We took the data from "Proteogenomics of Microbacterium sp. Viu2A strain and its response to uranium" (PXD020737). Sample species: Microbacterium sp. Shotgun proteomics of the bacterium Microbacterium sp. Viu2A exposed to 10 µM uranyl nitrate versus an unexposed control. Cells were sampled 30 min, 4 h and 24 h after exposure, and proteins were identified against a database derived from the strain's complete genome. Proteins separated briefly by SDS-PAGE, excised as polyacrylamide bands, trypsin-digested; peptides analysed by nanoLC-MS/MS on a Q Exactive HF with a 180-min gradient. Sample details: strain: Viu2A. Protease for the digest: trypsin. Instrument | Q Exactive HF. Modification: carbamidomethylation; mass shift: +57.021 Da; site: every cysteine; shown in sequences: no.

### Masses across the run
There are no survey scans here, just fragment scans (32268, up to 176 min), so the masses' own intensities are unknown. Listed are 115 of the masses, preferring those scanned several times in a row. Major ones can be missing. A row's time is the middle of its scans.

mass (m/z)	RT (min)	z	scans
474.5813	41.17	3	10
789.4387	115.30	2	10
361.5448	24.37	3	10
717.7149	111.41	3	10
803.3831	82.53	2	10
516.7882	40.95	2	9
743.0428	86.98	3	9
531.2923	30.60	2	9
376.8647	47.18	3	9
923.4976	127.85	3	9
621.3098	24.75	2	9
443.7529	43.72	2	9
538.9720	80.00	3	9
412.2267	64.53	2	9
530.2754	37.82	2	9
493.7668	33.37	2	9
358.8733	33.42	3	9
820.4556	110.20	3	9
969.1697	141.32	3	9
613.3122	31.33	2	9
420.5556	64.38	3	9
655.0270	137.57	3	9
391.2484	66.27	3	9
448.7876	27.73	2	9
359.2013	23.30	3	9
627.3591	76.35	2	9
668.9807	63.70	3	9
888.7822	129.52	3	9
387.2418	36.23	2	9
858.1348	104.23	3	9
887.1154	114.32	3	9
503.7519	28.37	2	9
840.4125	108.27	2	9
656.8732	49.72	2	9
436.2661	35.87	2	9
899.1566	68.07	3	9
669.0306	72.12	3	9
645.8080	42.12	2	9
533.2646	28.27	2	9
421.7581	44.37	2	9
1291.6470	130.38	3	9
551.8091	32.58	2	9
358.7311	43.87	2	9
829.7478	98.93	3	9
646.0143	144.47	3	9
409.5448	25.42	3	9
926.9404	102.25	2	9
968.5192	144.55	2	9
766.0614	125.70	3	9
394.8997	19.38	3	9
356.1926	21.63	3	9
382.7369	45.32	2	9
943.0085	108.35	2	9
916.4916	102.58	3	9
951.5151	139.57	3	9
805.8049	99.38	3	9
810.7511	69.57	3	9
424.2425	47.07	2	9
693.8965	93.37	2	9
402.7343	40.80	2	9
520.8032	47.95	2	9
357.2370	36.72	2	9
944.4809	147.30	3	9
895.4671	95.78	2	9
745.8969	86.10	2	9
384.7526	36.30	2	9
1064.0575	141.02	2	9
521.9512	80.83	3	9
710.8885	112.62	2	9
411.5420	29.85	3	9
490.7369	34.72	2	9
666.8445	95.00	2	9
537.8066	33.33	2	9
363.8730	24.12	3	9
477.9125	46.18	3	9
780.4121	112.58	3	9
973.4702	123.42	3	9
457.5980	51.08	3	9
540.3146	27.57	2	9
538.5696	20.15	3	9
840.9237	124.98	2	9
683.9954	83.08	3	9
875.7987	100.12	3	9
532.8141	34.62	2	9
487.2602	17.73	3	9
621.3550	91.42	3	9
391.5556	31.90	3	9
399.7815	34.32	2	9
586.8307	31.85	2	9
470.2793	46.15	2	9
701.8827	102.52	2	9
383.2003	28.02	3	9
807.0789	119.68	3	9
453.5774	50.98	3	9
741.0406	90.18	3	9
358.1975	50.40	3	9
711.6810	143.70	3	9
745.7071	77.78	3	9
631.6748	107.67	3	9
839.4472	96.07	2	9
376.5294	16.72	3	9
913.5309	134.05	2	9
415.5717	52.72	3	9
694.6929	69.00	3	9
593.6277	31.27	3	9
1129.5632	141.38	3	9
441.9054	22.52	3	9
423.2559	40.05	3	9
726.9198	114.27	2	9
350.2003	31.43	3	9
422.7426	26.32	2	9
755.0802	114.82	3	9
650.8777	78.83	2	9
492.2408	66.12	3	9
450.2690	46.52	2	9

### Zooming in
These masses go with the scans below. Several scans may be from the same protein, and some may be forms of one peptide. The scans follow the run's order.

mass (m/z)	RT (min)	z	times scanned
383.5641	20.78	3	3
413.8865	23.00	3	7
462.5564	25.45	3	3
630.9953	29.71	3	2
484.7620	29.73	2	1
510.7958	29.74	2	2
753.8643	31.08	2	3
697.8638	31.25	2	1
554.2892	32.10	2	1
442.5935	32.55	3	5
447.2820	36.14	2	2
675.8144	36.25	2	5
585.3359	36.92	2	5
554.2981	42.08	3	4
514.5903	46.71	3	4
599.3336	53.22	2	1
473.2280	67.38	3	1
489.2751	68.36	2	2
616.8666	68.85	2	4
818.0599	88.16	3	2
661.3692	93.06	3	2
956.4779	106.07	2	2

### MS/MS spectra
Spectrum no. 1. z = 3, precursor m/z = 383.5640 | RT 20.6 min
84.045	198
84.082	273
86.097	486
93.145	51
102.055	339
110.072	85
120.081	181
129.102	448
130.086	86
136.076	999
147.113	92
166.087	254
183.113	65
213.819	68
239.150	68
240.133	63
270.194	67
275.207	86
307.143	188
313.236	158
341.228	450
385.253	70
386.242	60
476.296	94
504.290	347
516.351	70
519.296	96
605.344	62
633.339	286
Rank 1: RLAYEIQKK
P(correct): 99%
Other contenders: none found
Source protein: 30S ribosomal protein S6 (rpsF, A0ACD4B662, Microbacterium maritypicum)
Peak assignments: 136.076 -> imm Y, 86.097 -> imm L/I, 341.228 -> b3, 129.102 -> y1-H2O, 504.290 -> b4, 102.055 -> imm E, 633.339 -> b5, 84.082 -> imm K-NH3, 84.045 -> imm E-H2O, 313.236 -> a3, 476.296 -> a4, 147.113 -> y1, 130.086 -> y1-NH3, 275.207 -> y2, 385.253 -> y3-H2O, 516.351 -> y4, 270.194 -> b2, 605.344 -> a5, 386.242 -> y3-NH3

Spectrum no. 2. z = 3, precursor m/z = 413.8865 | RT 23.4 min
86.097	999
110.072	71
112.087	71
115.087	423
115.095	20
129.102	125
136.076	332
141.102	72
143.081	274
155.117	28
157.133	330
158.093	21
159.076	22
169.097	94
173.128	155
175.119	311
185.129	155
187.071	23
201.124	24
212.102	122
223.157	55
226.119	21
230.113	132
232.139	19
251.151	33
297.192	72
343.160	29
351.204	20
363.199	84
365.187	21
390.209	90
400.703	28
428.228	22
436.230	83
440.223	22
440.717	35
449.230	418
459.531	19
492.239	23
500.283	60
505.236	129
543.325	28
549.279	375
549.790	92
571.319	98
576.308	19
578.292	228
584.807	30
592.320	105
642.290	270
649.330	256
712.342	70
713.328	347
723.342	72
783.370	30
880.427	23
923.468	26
Rank 1: AASLPAGPERDR
P(correct): 99%
Other contenders: none found
Source protein: FAD-dependent oxidoreductase (PWF71_11420, A0AAJ5VEQ5, Microbacterium maritypicum)
Peak assignments: 86.097 -> imm L/I, 115.087 -> a2, 449.230 -> y8++, 175.119 -> y1, 143.081 -> b2, 173.128 -> int(SL-CO), 230.113 -> b3, 212.102 -> b3-H2O, 169.097 -> int(PA), 390.209 -> y11+++, 141.102 -> int(PA-CO), 112.087 -> imm R-NH3, 712.342 -> y6-NH3, 440.717 -> y8-NH3++, 584.807 -> y11++, 783.370 -> y7-NH3, 400.703 -> y7++, 201.124 -> int(SL), 880.427 -> y8-NH3, 440.223 -> y8-H2O++, 159.076 -> int(AS), 158.093 -> y1-NH3, 365.187 -> y6++, 226.119 -> int(PAG)
Likely also present: HIAGGVGVGESTR (3+), giving 251.151 -> b2, 363.199 -> y3, 436.230 -> b5, 492.239 -> y4, 592.320 -> b7

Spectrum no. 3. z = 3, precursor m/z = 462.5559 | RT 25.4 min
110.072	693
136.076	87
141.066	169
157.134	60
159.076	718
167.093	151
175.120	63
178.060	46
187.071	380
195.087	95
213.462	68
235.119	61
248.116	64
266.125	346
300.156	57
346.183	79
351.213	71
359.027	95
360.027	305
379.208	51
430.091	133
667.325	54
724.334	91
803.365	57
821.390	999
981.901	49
Rank 1: DALAGHPGGTYGGGR
P(correct): 99%
Other contenders: none found
Source protein: DUF1684 domain-containing protein (MLI01_21750, A0A4Y4BA43, Microbacterium maritypicum)
Peak assignments: 821.390 -> y9, 159.076 -> a2, 110.072 -> imm H, 187.071 -> b2, 266.125 -> int(AGH), 167.093 -> int(GH-CO), 195.087 -> int(GH), 724.334 -> y8, 136.076 -> imm Y, 346.183 -> y4, 175.120 -> y1, 235.119 -> int(HP), 300.156 -> b3, 803.365 -> y9-H2O, 667.325 -> y7, 379.208 -> int(LAGH)

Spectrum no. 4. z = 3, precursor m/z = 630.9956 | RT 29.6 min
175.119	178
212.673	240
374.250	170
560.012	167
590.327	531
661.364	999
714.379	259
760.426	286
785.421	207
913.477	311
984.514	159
Rank 1: VLRSEEAQAM[Oxidation]VASEAKR
P(correct): 99%
Other contenders: none found
Source protein: 30S ribosomal protein S6 (rpsF, A0ACD4B662, Microbacterium maritypicum)
Peak assignments: 661.364 -> y6, 590.327 -> y5, 913.477 -> b8, 760.426 -> y7, 714.379 -> b6, 785.421 -> b7, 175.119 -> y1, 374.250 -> y3, 984.514 -> b9

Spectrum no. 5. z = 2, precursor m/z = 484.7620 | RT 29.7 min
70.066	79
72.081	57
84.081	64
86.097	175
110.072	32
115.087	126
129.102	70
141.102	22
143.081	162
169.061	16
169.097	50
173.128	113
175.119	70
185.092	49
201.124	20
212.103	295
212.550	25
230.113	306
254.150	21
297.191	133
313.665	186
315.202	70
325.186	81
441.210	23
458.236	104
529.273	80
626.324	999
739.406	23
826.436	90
Against scan 2, the neutral mass is about 271.13 Da lighter. Shared peaks include that scan's b2, b3 and y1. Moved by the same mass, divided by the ion's charge: scan 2's y8++ to 313.665 (y6++ here).
Rank 1: AASLPAGPER
P(correct): 99%
Other contenders: none found
Source protein: FAD-dependent oxidoreductase (PWF71_11420, A0AAJ5VEQ5, Microbacterium maritypicum)
Peak assignments: 626.324 -> y6, 230.113 -> b3, 212.103 -> b3-H2O, 313.665 -> y6++, 86.097 -> imm L/I, 143.081 -> b2, 115.087 -> a2, 173.128 -> int(SL-CO), 458.236 -> y4, 826.436 -> y8, 325.186 -> b4-H2O, 529.273 -> y5, 70.066 -> imm P, 175.119 -> y1, 169.097 -> int(PA), 441.210 -> y4-NH3, 739.406 -> y7, 141.102 -> int(PA-CO), 201.124 -> int(SL)

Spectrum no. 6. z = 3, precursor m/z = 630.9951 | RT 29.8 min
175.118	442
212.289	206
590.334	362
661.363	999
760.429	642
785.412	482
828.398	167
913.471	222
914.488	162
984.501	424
The same precursor as scan 4 and at about the same time. Recurring here: scan 4's b7, b8, b9, y1, y6 and y7.
Rank 1: VLRSEEAQAM[Oxidation]VASEAKR
P(correct): 90%
Other contenders: none found
Source protein: 30S ribosomal protein S6 (rpsF, A0ACD4B662, Microbacterium maritypicum)
Peak assignments: 661.363 -> y6, 760.429 -> y7, 785.412 -> b7, 175.118 -> y1, 984.501 -> b9, 913.471 -> b8

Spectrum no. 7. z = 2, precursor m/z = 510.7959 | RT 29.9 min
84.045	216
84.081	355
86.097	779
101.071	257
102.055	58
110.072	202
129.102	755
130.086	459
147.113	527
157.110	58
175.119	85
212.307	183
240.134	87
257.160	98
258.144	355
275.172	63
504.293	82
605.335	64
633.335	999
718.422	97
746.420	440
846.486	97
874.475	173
Relative to scan 1, the neutral mass is about 128.09 Da lighter. Recurring here: that scan's b4, b5 and y1.
Rank 1: RLAYEIQK
P(correct): 99%
Other contenders: none found
Source protein: 30S ribosomal protein S6 (rpsF, A0ACD4B662, Microbacterium maritypicum)
Peak assignments: 633.335 -> b5, 86.097 -> imm L/I, 129.102 -> y1-H2O, 147.113 -> y1, 130.086 -> y1-NH3, 746.420 -> b6, 258.144 -> y2-NH3, 84.081 -> imm K-NH3, 101.071 -> imm Q, 84.045 -> imm E-H2O, 874.475 -> b7, 257.160 -> y2-H2O, 846.486 -> a7, 718.422 -> a6, 504.293 -> b4, 275.172 -> y2, 102.055 -> imm E

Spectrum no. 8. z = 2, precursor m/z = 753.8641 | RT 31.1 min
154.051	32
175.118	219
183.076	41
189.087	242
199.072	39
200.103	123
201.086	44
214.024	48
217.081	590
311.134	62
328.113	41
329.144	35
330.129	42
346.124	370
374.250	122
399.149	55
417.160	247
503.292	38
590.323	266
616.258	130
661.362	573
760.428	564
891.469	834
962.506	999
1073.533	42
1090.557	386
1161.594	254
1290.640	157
Compared with scan 6, the neutral mass is about 384.25 Da lighter. Shared peaks include scan 6's y1, y6 and y7.
Rank 1: SEEAQAMVASEAKR
P(correct): 99%
Other contenders: none found
Source protein: 30S ribosomal protein S6 (rpsF, A0ACD4B662, Microbacterium maritypicum)
Peak assignments: 962.506 -> y9, 891.469 -> y8, 217.081 -> b2, 661.362 -> y6, 760.428 -> y7, 1090.557 -> y10, 346.124 -> b3, 590.323 -> y5, 1161.594 -> y11, 417.160 -> b4, 189.087 -> a2, 175.118 -> y1, 1290.640 -> y12, 616.258 -> b6, 200.103 -> int(AQ), 374.250 -> y3, 311.134 -> int(EAQ-H2O), 399.149 -> b4-H2O, 201.086 -> int(EA), 330.129 -> int(EEA), 1073.533 -> y10-NH3, 183.076 -> int(EA-H2O), 328.113 -> b3-H2O, 199.072 -> b2-H2O, 503.292 -> y4, 329.144 -> int(EAQ)

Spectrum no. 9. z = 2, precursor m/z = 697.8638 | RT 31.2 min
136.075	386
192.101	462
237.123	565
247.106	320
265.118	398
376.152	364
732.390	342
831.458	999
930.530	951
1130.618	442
Rank 1: YTEAVVDAEAKAK
P(correct): 90%
Other contenders: none found
Source protein: Acyl-CoA carboxylase subunit beta (PWF71_05670, A0AAJ5VDB9, Microbacterium maritypicum)
Peak assignments: 831.458 -> y8, 930.530 -> y9, 237.123 -> a2, 1130.618 -> y11, 265.118 -> b2, 136.075 -> imm Y, 376.152 -> b3-H2O, 732.390 -> y7, 247.106 -> b2-H2O

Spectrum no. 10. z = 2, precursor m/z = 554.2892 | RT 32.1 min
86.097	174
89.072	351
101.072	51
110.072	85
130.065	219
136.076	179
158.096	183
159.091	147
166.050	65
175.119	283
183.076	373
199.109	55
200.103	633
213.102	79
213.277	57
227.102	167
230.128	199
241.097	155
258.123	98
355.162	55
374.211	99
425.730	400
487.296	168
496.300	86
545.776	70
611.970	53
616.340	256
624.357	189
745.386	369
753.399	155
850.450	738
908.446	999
Rank 1: WAPEQHLAR
P(correct): 99%
Other contenders: none found
Source protein: adenosine deaminase (add1, A0A4Y4B7Y2, Microbacterium maritypicum)
Peak assignments: 850.450 -> y7, 425.730 -> y7++, 175.119 -> y1, 230.128 -> a2, 624.357 -> y5, 86.097 -> imm L/I, 753.399 -> y6, 159.091 -> imm W, 258.123 -> b2, 496.300 -> y4, 110.072 -> imm H, 545.776 -> prec-NH3++, 355.162 -> int(PEQ), 101.072 -> imm Q
Likely also present: AQYEEIAQR (2+), giving 200.103 -> b2, 374.211 -> y3, 487.296 -> y4, 616.340 -> y5, 745.386 -> y6, 908.446 -> y7

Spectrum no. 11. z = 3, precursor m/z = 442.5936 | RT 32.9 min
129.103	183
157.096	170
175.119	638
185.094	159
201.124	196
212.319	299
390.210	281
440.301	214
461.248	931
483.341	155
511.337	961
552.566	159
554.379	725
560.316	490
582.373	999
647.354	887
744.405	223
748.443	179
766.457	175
Rank 1: RLVAAAPSVASQR
P(correct): 99%
Other contenders: none found
Source protein: ABC transporter ATP-binding protein (NMQ05_11845, A0ACD4B2I8, Microbacterium maritypicum)
Peak assignments: 582.373 -> b6, 511.337 -> b5, 461.248 -> y4, 647.354 -> y6, 554.379 -> a6, 175.119 -> y1, 560.316 -> y5, 390.210 -> y3, 744.405 -> y7, 440.301 -> b4, 748.443 -> b8-H2O, 766.457 -> b8, 157.096 -> int(PS-CO), 185.094 -> int(PS), 483.341 -> a5

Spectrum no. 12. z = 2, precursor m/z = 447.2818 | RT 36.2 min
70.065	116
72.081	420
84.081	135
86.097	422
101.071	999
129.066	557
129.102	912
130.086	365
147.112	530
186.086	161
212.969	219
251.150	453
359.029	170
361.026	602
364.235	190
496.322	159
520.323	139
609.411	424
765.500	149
Rank 1: GAGVLHIVK
P(correct): 99%
Other contenders: none found
Source protein: phosphoenolpyruvate--glycerone phosphotransferase (dhaK, A0AAJ6AQX5, Microbacterium maritypicum)
Peak assignments: 101.071 -> a2, 129.102 -> y1-H2O, 129.066 -> b2, 147.112 -> y1, 251.150 -> int(LH), 609.411 -> y5, 86.097 -> imm L/I, 72.081 -> imm V, 130.086 -> y1-NH3, 364.235 -> int(LHI), 186.086 -> b3, 496.322 -> y4, 765.500 -> y7, 84.081 -> imm K-NH3

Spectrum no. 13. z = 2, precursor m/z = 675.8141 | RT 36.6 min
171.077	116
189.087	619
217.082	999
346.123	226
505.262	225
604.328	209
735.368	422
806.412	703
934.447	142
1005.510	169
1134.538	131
Against scan 8, the neutral mass is about 156.10 Da lighter. Shared peaks include scan 8's b2 and b3. Moved by the same mass: scan 8's y6 to 505.262 (y5 here), y7 to 604.328 (y6 here), y8 to 735.368 (y7 here), y9 to 806.412 (y8 here), y11 to 1005.510 (y10 here).
Rank 1: SEEAQAMVASEAK
P(correct): 99%
Other contenders: none found
Source protein: 30S ribosomal protein S6 (rpsF, A0ACD4B662, Microbacterium maritypicum)
Peak assignments: 217.082 -> b2, 806.412 -> y8, 189.087 -> a2, 735.368 -> y7, 346.123 -> b3, 505.262 -> y5, 604.328 -> y6, 1005.510 -> y10, 1134.538 -> y11

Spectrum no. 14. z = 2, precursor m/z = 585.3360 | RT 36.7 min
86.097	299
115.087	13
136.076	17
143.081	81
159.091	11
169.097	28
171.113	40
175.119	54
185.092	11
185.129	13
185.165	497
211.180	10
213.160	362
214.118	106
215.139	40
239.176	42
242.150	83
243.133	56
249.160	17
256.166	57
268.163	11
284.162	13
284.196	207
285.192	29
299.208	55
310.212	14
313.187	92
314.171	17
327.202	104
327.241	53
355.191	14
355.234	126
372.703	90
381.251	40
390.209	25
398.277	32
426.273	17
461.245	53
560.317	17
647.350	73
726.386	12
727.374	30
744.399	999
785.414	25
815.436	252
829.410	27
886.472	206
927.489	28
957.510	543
Relative to scan 11, the neutral mass is about 156.10 Da lighter. Shared peaks include that scan's y1, y3, y4, y5, y6 and y7. Shifted by that mass: that scan's b4 to 284.196 (b3 here), b5 to 355.234 (b4 here), b6 to 426.273 (b5 here).
Rank 1: LVAAAPSVASQR
P(correct): 99%
Other contenders: none found
Source protein: ABC transporter ATP-binding protein (NMQ05_11845, A0ACD4B2I8, Microbacterium maritypicum)
Peak assignments: 744.399 -> y7, 957.510 -> y10, 185.165 -> a2, 213.160 -> b2, 86.097 -> imm L/I, 815.436 -> y8, 284.196 -> b3, 886.472 -> y9, 355.234 -> b4, 214.118 -> int(AAA), 313.187 -> int(VAAA), 372.703 -> y7++, 242.150 -> int(VAA), 143.081 -> int(AA), 647.350 -> y6, 175.119 -> y1, 461.245 -> y4, 327.241 -> a4, 171.113 -> int(VA), 398.277 -> a5, 727.374 -> y7-NH3, 169.097 -> int(AP), 390.209 -> y3, 426.273 -> b5, 560.317 -> y5, 115.087 -> int(AA-CO), 284.162 -> int(PSV), 726.386 -> y7-H2O, 185.092 -> int(PS)

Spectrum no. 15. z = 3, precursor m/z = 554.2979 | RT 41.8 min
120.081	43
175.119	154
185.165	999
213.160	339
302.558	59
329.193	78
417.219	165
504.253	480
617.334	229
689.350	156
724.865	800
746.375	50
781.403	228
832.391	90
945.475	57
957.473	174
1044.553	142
Rank 1: VLATRYPNELSGGQR
P(correct): 99%
Other contenders: none found
Source protein: ABC transporter ATP-binding protein (NMQ05_11845, A0ACD4B2I8, Microbacterium maritypicum)
Peak assignments: 185.165 -> a2, 724.865 -> y13++, 504.253 -> y5, 213.160 -> b2, 617.334 -> y6, 781.403 -> y14++, 957.473 -> y9, 417.219 -> y4, 689.350 -> y12++, 175.119 -> y1, 1044.553 -> b9, 329.193 -> int(ATR), 746.375 -> y7

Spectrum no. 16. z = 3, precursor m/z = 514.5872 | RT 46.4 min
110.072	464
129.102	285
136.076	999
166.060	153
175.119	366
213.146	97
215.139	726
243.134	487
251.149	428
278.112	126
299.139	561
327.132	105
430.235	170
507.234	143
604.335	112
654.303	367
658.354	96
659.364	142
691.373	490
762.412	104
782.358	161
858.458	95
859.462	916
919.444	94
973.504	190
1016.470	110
Rank 1: LHQFPHQFSGGMR
P(correct): 98%
Other contenders: none found
Source protein: ABC transporter ATP-binding protein (NMQ05_11845, A0ACD4B2I8, Microbacterium maritypicum)
Peak assignments: 110.072 -> imm H, 251.149 -> b2, 654.303 -> y6, 175.119 -> y1, 782.358 -> y7, 507.234 -> y5, 1016.470 -> y9
Likely also present: LEYYNPASSVKDR (3+), giving 243.134 -> b2, 691.373 -> y6, 762.412 -> y7, 859.462 -> y8, 973.504 -> y9

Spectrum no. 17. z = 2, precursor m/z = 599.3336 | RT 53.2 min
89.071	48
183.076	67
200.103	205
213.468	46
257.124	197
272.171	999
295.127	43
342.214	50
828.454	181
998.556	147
Rank 1: AQGIGATVIDPR
P(correct): 90%
Other contenders: none found
Source protein: 1-deoxy-D-xylulose-5-phosphate synthase (dxs2, A0A4Y4B5Q2, Microbacterium maritypicum)
Peak assignments: 272.171 -> y2, 200.103 -> b2, 257.124 -> b3, 828.454 -> y8, 998.556 -> y10, 183.076 -> b2-NH3

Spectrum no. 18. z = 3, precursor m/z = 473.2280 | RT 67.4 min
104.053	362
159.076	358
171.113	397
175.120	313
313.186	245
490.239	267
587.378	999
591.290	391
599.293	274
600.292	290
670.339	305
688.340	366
Rank 1: GYHGLAMPTWER
P(correct): 90%
Other contenders: none found
Source protein: FAD-dependent oxidoreductase (PWF71_11420, A0AAJ5VEQ5, Microbacterium maritypicum)
Peak assignments: 171.113 -> int(GL), 591.290 -> y4, 688.340 -> y5, 104.053 -> imm M, 175.120 -> y1, 599.293 -> b6, 490.239 -> y3

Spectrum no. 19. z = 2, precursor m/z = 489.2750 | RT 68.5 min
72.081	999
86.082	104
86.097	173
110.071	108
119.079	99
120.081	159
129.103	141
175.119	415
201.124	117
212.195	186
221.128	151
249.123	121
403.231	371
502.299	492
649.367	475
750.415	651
Rank 1: AGVTFVLDR
P(correct): 99%
Other contenders: none found
Source protein: 1-deoxy-D-xylulose-5-phosphate synthase (dxs2, A0A4Y4B5Q2, Microbacterium maritypicum)
Peak assignments: 72.081 -> imm V, 750.415 -> y6, 502.299 -> y4, 649.367 -> y5, 175.119 -> y1, 403.231 -> y3, 86.097 -> imm L/I, 120.081 -> imm F, 221.128 -> int(TF-CO), 249.123 -> int(TF), 201.124 -> int(VT)

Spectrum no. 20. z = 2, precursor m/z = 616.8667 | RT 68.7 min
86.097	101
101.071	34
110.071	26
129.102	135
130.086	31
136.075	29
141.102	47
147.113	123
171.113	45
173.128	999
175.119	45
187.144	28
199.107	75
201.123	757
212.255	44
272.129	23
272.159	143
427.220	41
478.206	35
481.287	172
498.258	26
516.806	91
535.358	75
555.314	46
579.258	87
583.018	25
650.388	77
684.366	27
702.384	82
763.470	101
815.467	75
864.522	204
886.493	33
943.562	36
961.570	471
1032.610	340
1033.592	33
Rank 1: TVAPTLDKFLK
P(correct): 99%
Other contenders: none found
Source protein: 30S ribosomal protein S6 (rpsF, A0ACD4B662, Microbacterium maritypicum)
Peak assignments: 173.128 -> a2, 201.123 -> b2, 961.570 -> y8, 1032.610 -> y9, 864.522 -> y7, 481.287 -> y8++, 272.159 -> b3, 129.102 -> y1-H2O, 147.113 -> y1, 763.470 -> y6, 86.097 -> imm L/I, 516.806 -> y9++, 702.384 -> int(PTLDKF), 650.388 -> y5, 199.107 -> int(PT), 535.358 -> y4, 555.314 -> int(PTLDK), 171.113 -> int(VA), 427.220 -> int(PTLD), 943.562 -> y8-H2O, 130.086 -> y1-NH3

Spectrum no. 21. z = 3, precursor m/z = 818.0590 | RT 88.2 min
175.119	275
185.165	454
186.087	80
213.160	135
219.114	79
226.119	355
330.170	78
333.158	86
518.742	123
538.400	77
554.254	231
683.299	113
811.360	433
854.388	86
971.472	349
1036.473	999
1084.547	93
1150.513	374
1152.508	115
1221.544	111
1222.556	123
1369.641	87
Rank 1: IVEQGTVDEIFANPQQEYTDR
P(correct): 99%
Other contenders: none found
Source protein: ABC transporter ATP-binding protein (NMQ05_11845, A0ACD4B2I8, Microbacterium maritypicum)
Peak assignments: 1036.473 -> y8, 185.165 -> a2, 811.360 -> y6, 1150.513 -> y9, 226.119 -> int(PQ), 971.472 -> b9, 175.119 -> y1, 554.254 -> y4, 213.160 -> b2, 1222.556 -> y10 M+1, 518.742 -> y8++, 683.299 -> y5, 1221.544 -> y10, 1084.547 -> b10, 854.388 -> y14-H2O++, 333.158 -> int(FAN), 186.087 -> int(QG), 219.114 -> int(FA)

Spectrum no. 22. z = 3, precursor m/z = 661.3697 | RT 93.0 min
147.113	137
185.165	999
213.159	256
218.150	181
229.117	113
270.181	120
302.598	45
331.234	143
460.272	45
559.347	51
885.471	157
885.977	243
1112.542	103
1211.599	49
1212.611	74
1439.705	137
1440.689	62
Rank 1: IVGAAAEEGRDLAAVVELAK
P(correct): 90%
Other contenders: none found
Source protein: phosphoenolpyruvate--glycerone phosphotransferase (dhaK, A0AAJ6AQX5, Microbacterium maritypicum)
Peak assignments: 185.165 -> a2, 213.159 -> b2, 885.977 -> y18++ M+1, 218.150 -> y2, 885.471 -> y18++, 331.234 -> y3, 147.113 -> y1, 270.181 -> b3, 229.117 -> int(DL), 559.347 -> y5, 460.272 -> y4

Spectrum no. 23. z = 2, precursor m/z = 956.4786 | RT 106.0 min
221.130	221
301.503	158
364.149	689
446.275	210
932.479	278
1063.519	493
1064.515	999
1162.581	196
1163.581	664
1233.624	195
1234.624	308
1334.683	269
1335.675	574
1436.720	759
Rank 1: TFDLTTAVMQTQEGLTR
P(correct): 90%
Other contenders: none found
Source protein: adenosine deaminase (add1, A0A4Y4B7Y2, Microbacterium maritypicum)
Peak assignments: 364.149 -> b3, 1063.519 -> y9, 932.479 -> y8, 1334.683 -> y12, 221.130 -> a2, 446.275 -> y4, 1162.581 -> y10, 1233.624 -> y11

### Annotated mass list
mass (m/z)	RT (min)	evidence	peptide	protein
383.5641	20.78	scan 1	RLAYEIQKK	rpsF
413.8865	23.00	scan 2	AASLPAGPERDR	FAD-dependent oxidoreductase (A0AAJ5VEQ5)
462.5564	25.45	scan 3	DALAGHPGGTYGGGR	DUF1684 domain-containing protein (A0A4Y4BA43)
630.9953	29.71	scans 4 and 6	VLRSEEAQAM[Oxidation]VASEAKR	rpsF
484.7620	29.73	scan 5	AASLPAGPER	FAD-dependent oxidoreductase (A0AAJ5VEQ5)
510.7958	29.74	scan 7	RLAYEIQK	rpsF
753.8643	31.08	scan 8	SEEAQAMVASEAKR	rpsF
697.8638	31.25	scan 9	YTEAVVDAEAKAK	Acyl-CoA carboxylase subunit beta (A0AAJ5VDB9)
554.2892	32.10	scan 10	WAPEQHLAR	add1
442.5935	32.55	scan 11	RLVAAAPSVASQR	ABC transporter ATP-binding protein (A0ACD4B2I8)
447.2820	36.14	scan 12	GAGVLHIVK	dhaK
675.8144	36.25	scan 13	SEEAQAMVASEAK	rpsF
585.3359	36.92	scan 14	LVAAAPSVASQR	ABC transporter ATP-binding protein (A0ACD4B2I8)
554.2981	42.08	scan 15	VLATRYPNELSGGQR	ABC transporter ATP-binding protein (A0ACD4B2I8)
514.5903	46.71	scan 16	LHQFPHQFSGGMR	ABC transporter ATP-binding protein (A0ACD4B2I8)
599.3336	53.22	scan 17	AQGIGATVIDPR	dxs2
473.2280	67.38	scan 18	GYHGLAMPTWER	FAD-dependent oxidoreductase (A0AAJ5VEQ5)
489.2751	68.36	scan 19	AGVTFVLDR	dxs2
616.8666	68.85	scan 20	TVAPTLDKFLK	rpsF
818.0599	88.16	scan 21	IVEQGTVDEIFANPQQEYTDR	ABC transporter ATP-binding protein (A0ACD4B2I8)
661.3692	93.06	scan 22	IVGAAAEEGRDLAAVVELAK	dhaK
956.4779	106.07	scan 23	TFDLTTAVMQTQEGLTR	add1

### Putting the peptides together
- Scans 1, 4, 6, 7, 8, 13 and 20: 6 peptides of 30S ribosomal protein S6 (rpsF, A0ACD4B662, Microbacterium maritypicum). These scans cover residues 19-29, 48-56 and 91-107 of its 122 residues.
- Scans 2, 5 and 18: 3 peptides of FAD-dependent oxidoreductase (PWF71_11420, A0AAJ5VEQ5, Microbacterium maritypicum). These scans cover residues 147-158 and 389-400 of its 506 residues.
- Scans 10 and 23: 2 peptides of adenosine deaminase (add1, A0A4Y4B7Y2, Microbacterium maritypicum). These scans cover residues 75-91 and 112-120 of its 371 residues.
- Scans 11, 14, 15, 16 and 21: 5 peptides of ABC transporter ATP-binding protein (NMQ05_11845, A0ACD4B2I8, Microbacterium maritypicum). These scans cover residues 156-168, 261-273, 435-449 and 522-542 of its 557 residues.
- Scans 12 and 22: 2 peptides of phosphoenolpyruvate--glycerone phosphotransferase (dhaK, A0AAJ6AQX5, Microbacterium maritypicum). These scans cover residues 96-104 and 159-178 of its 330 residues.
- Scans 17 and 19: 2 peptides of 1-deoxy-D-xylulose-5-phosphate synthase (dxs2, A0A4Y4B5Q2, Microbacterium maritypicum). These scans cover residues 410-418 and 525-536 of its 646 residues.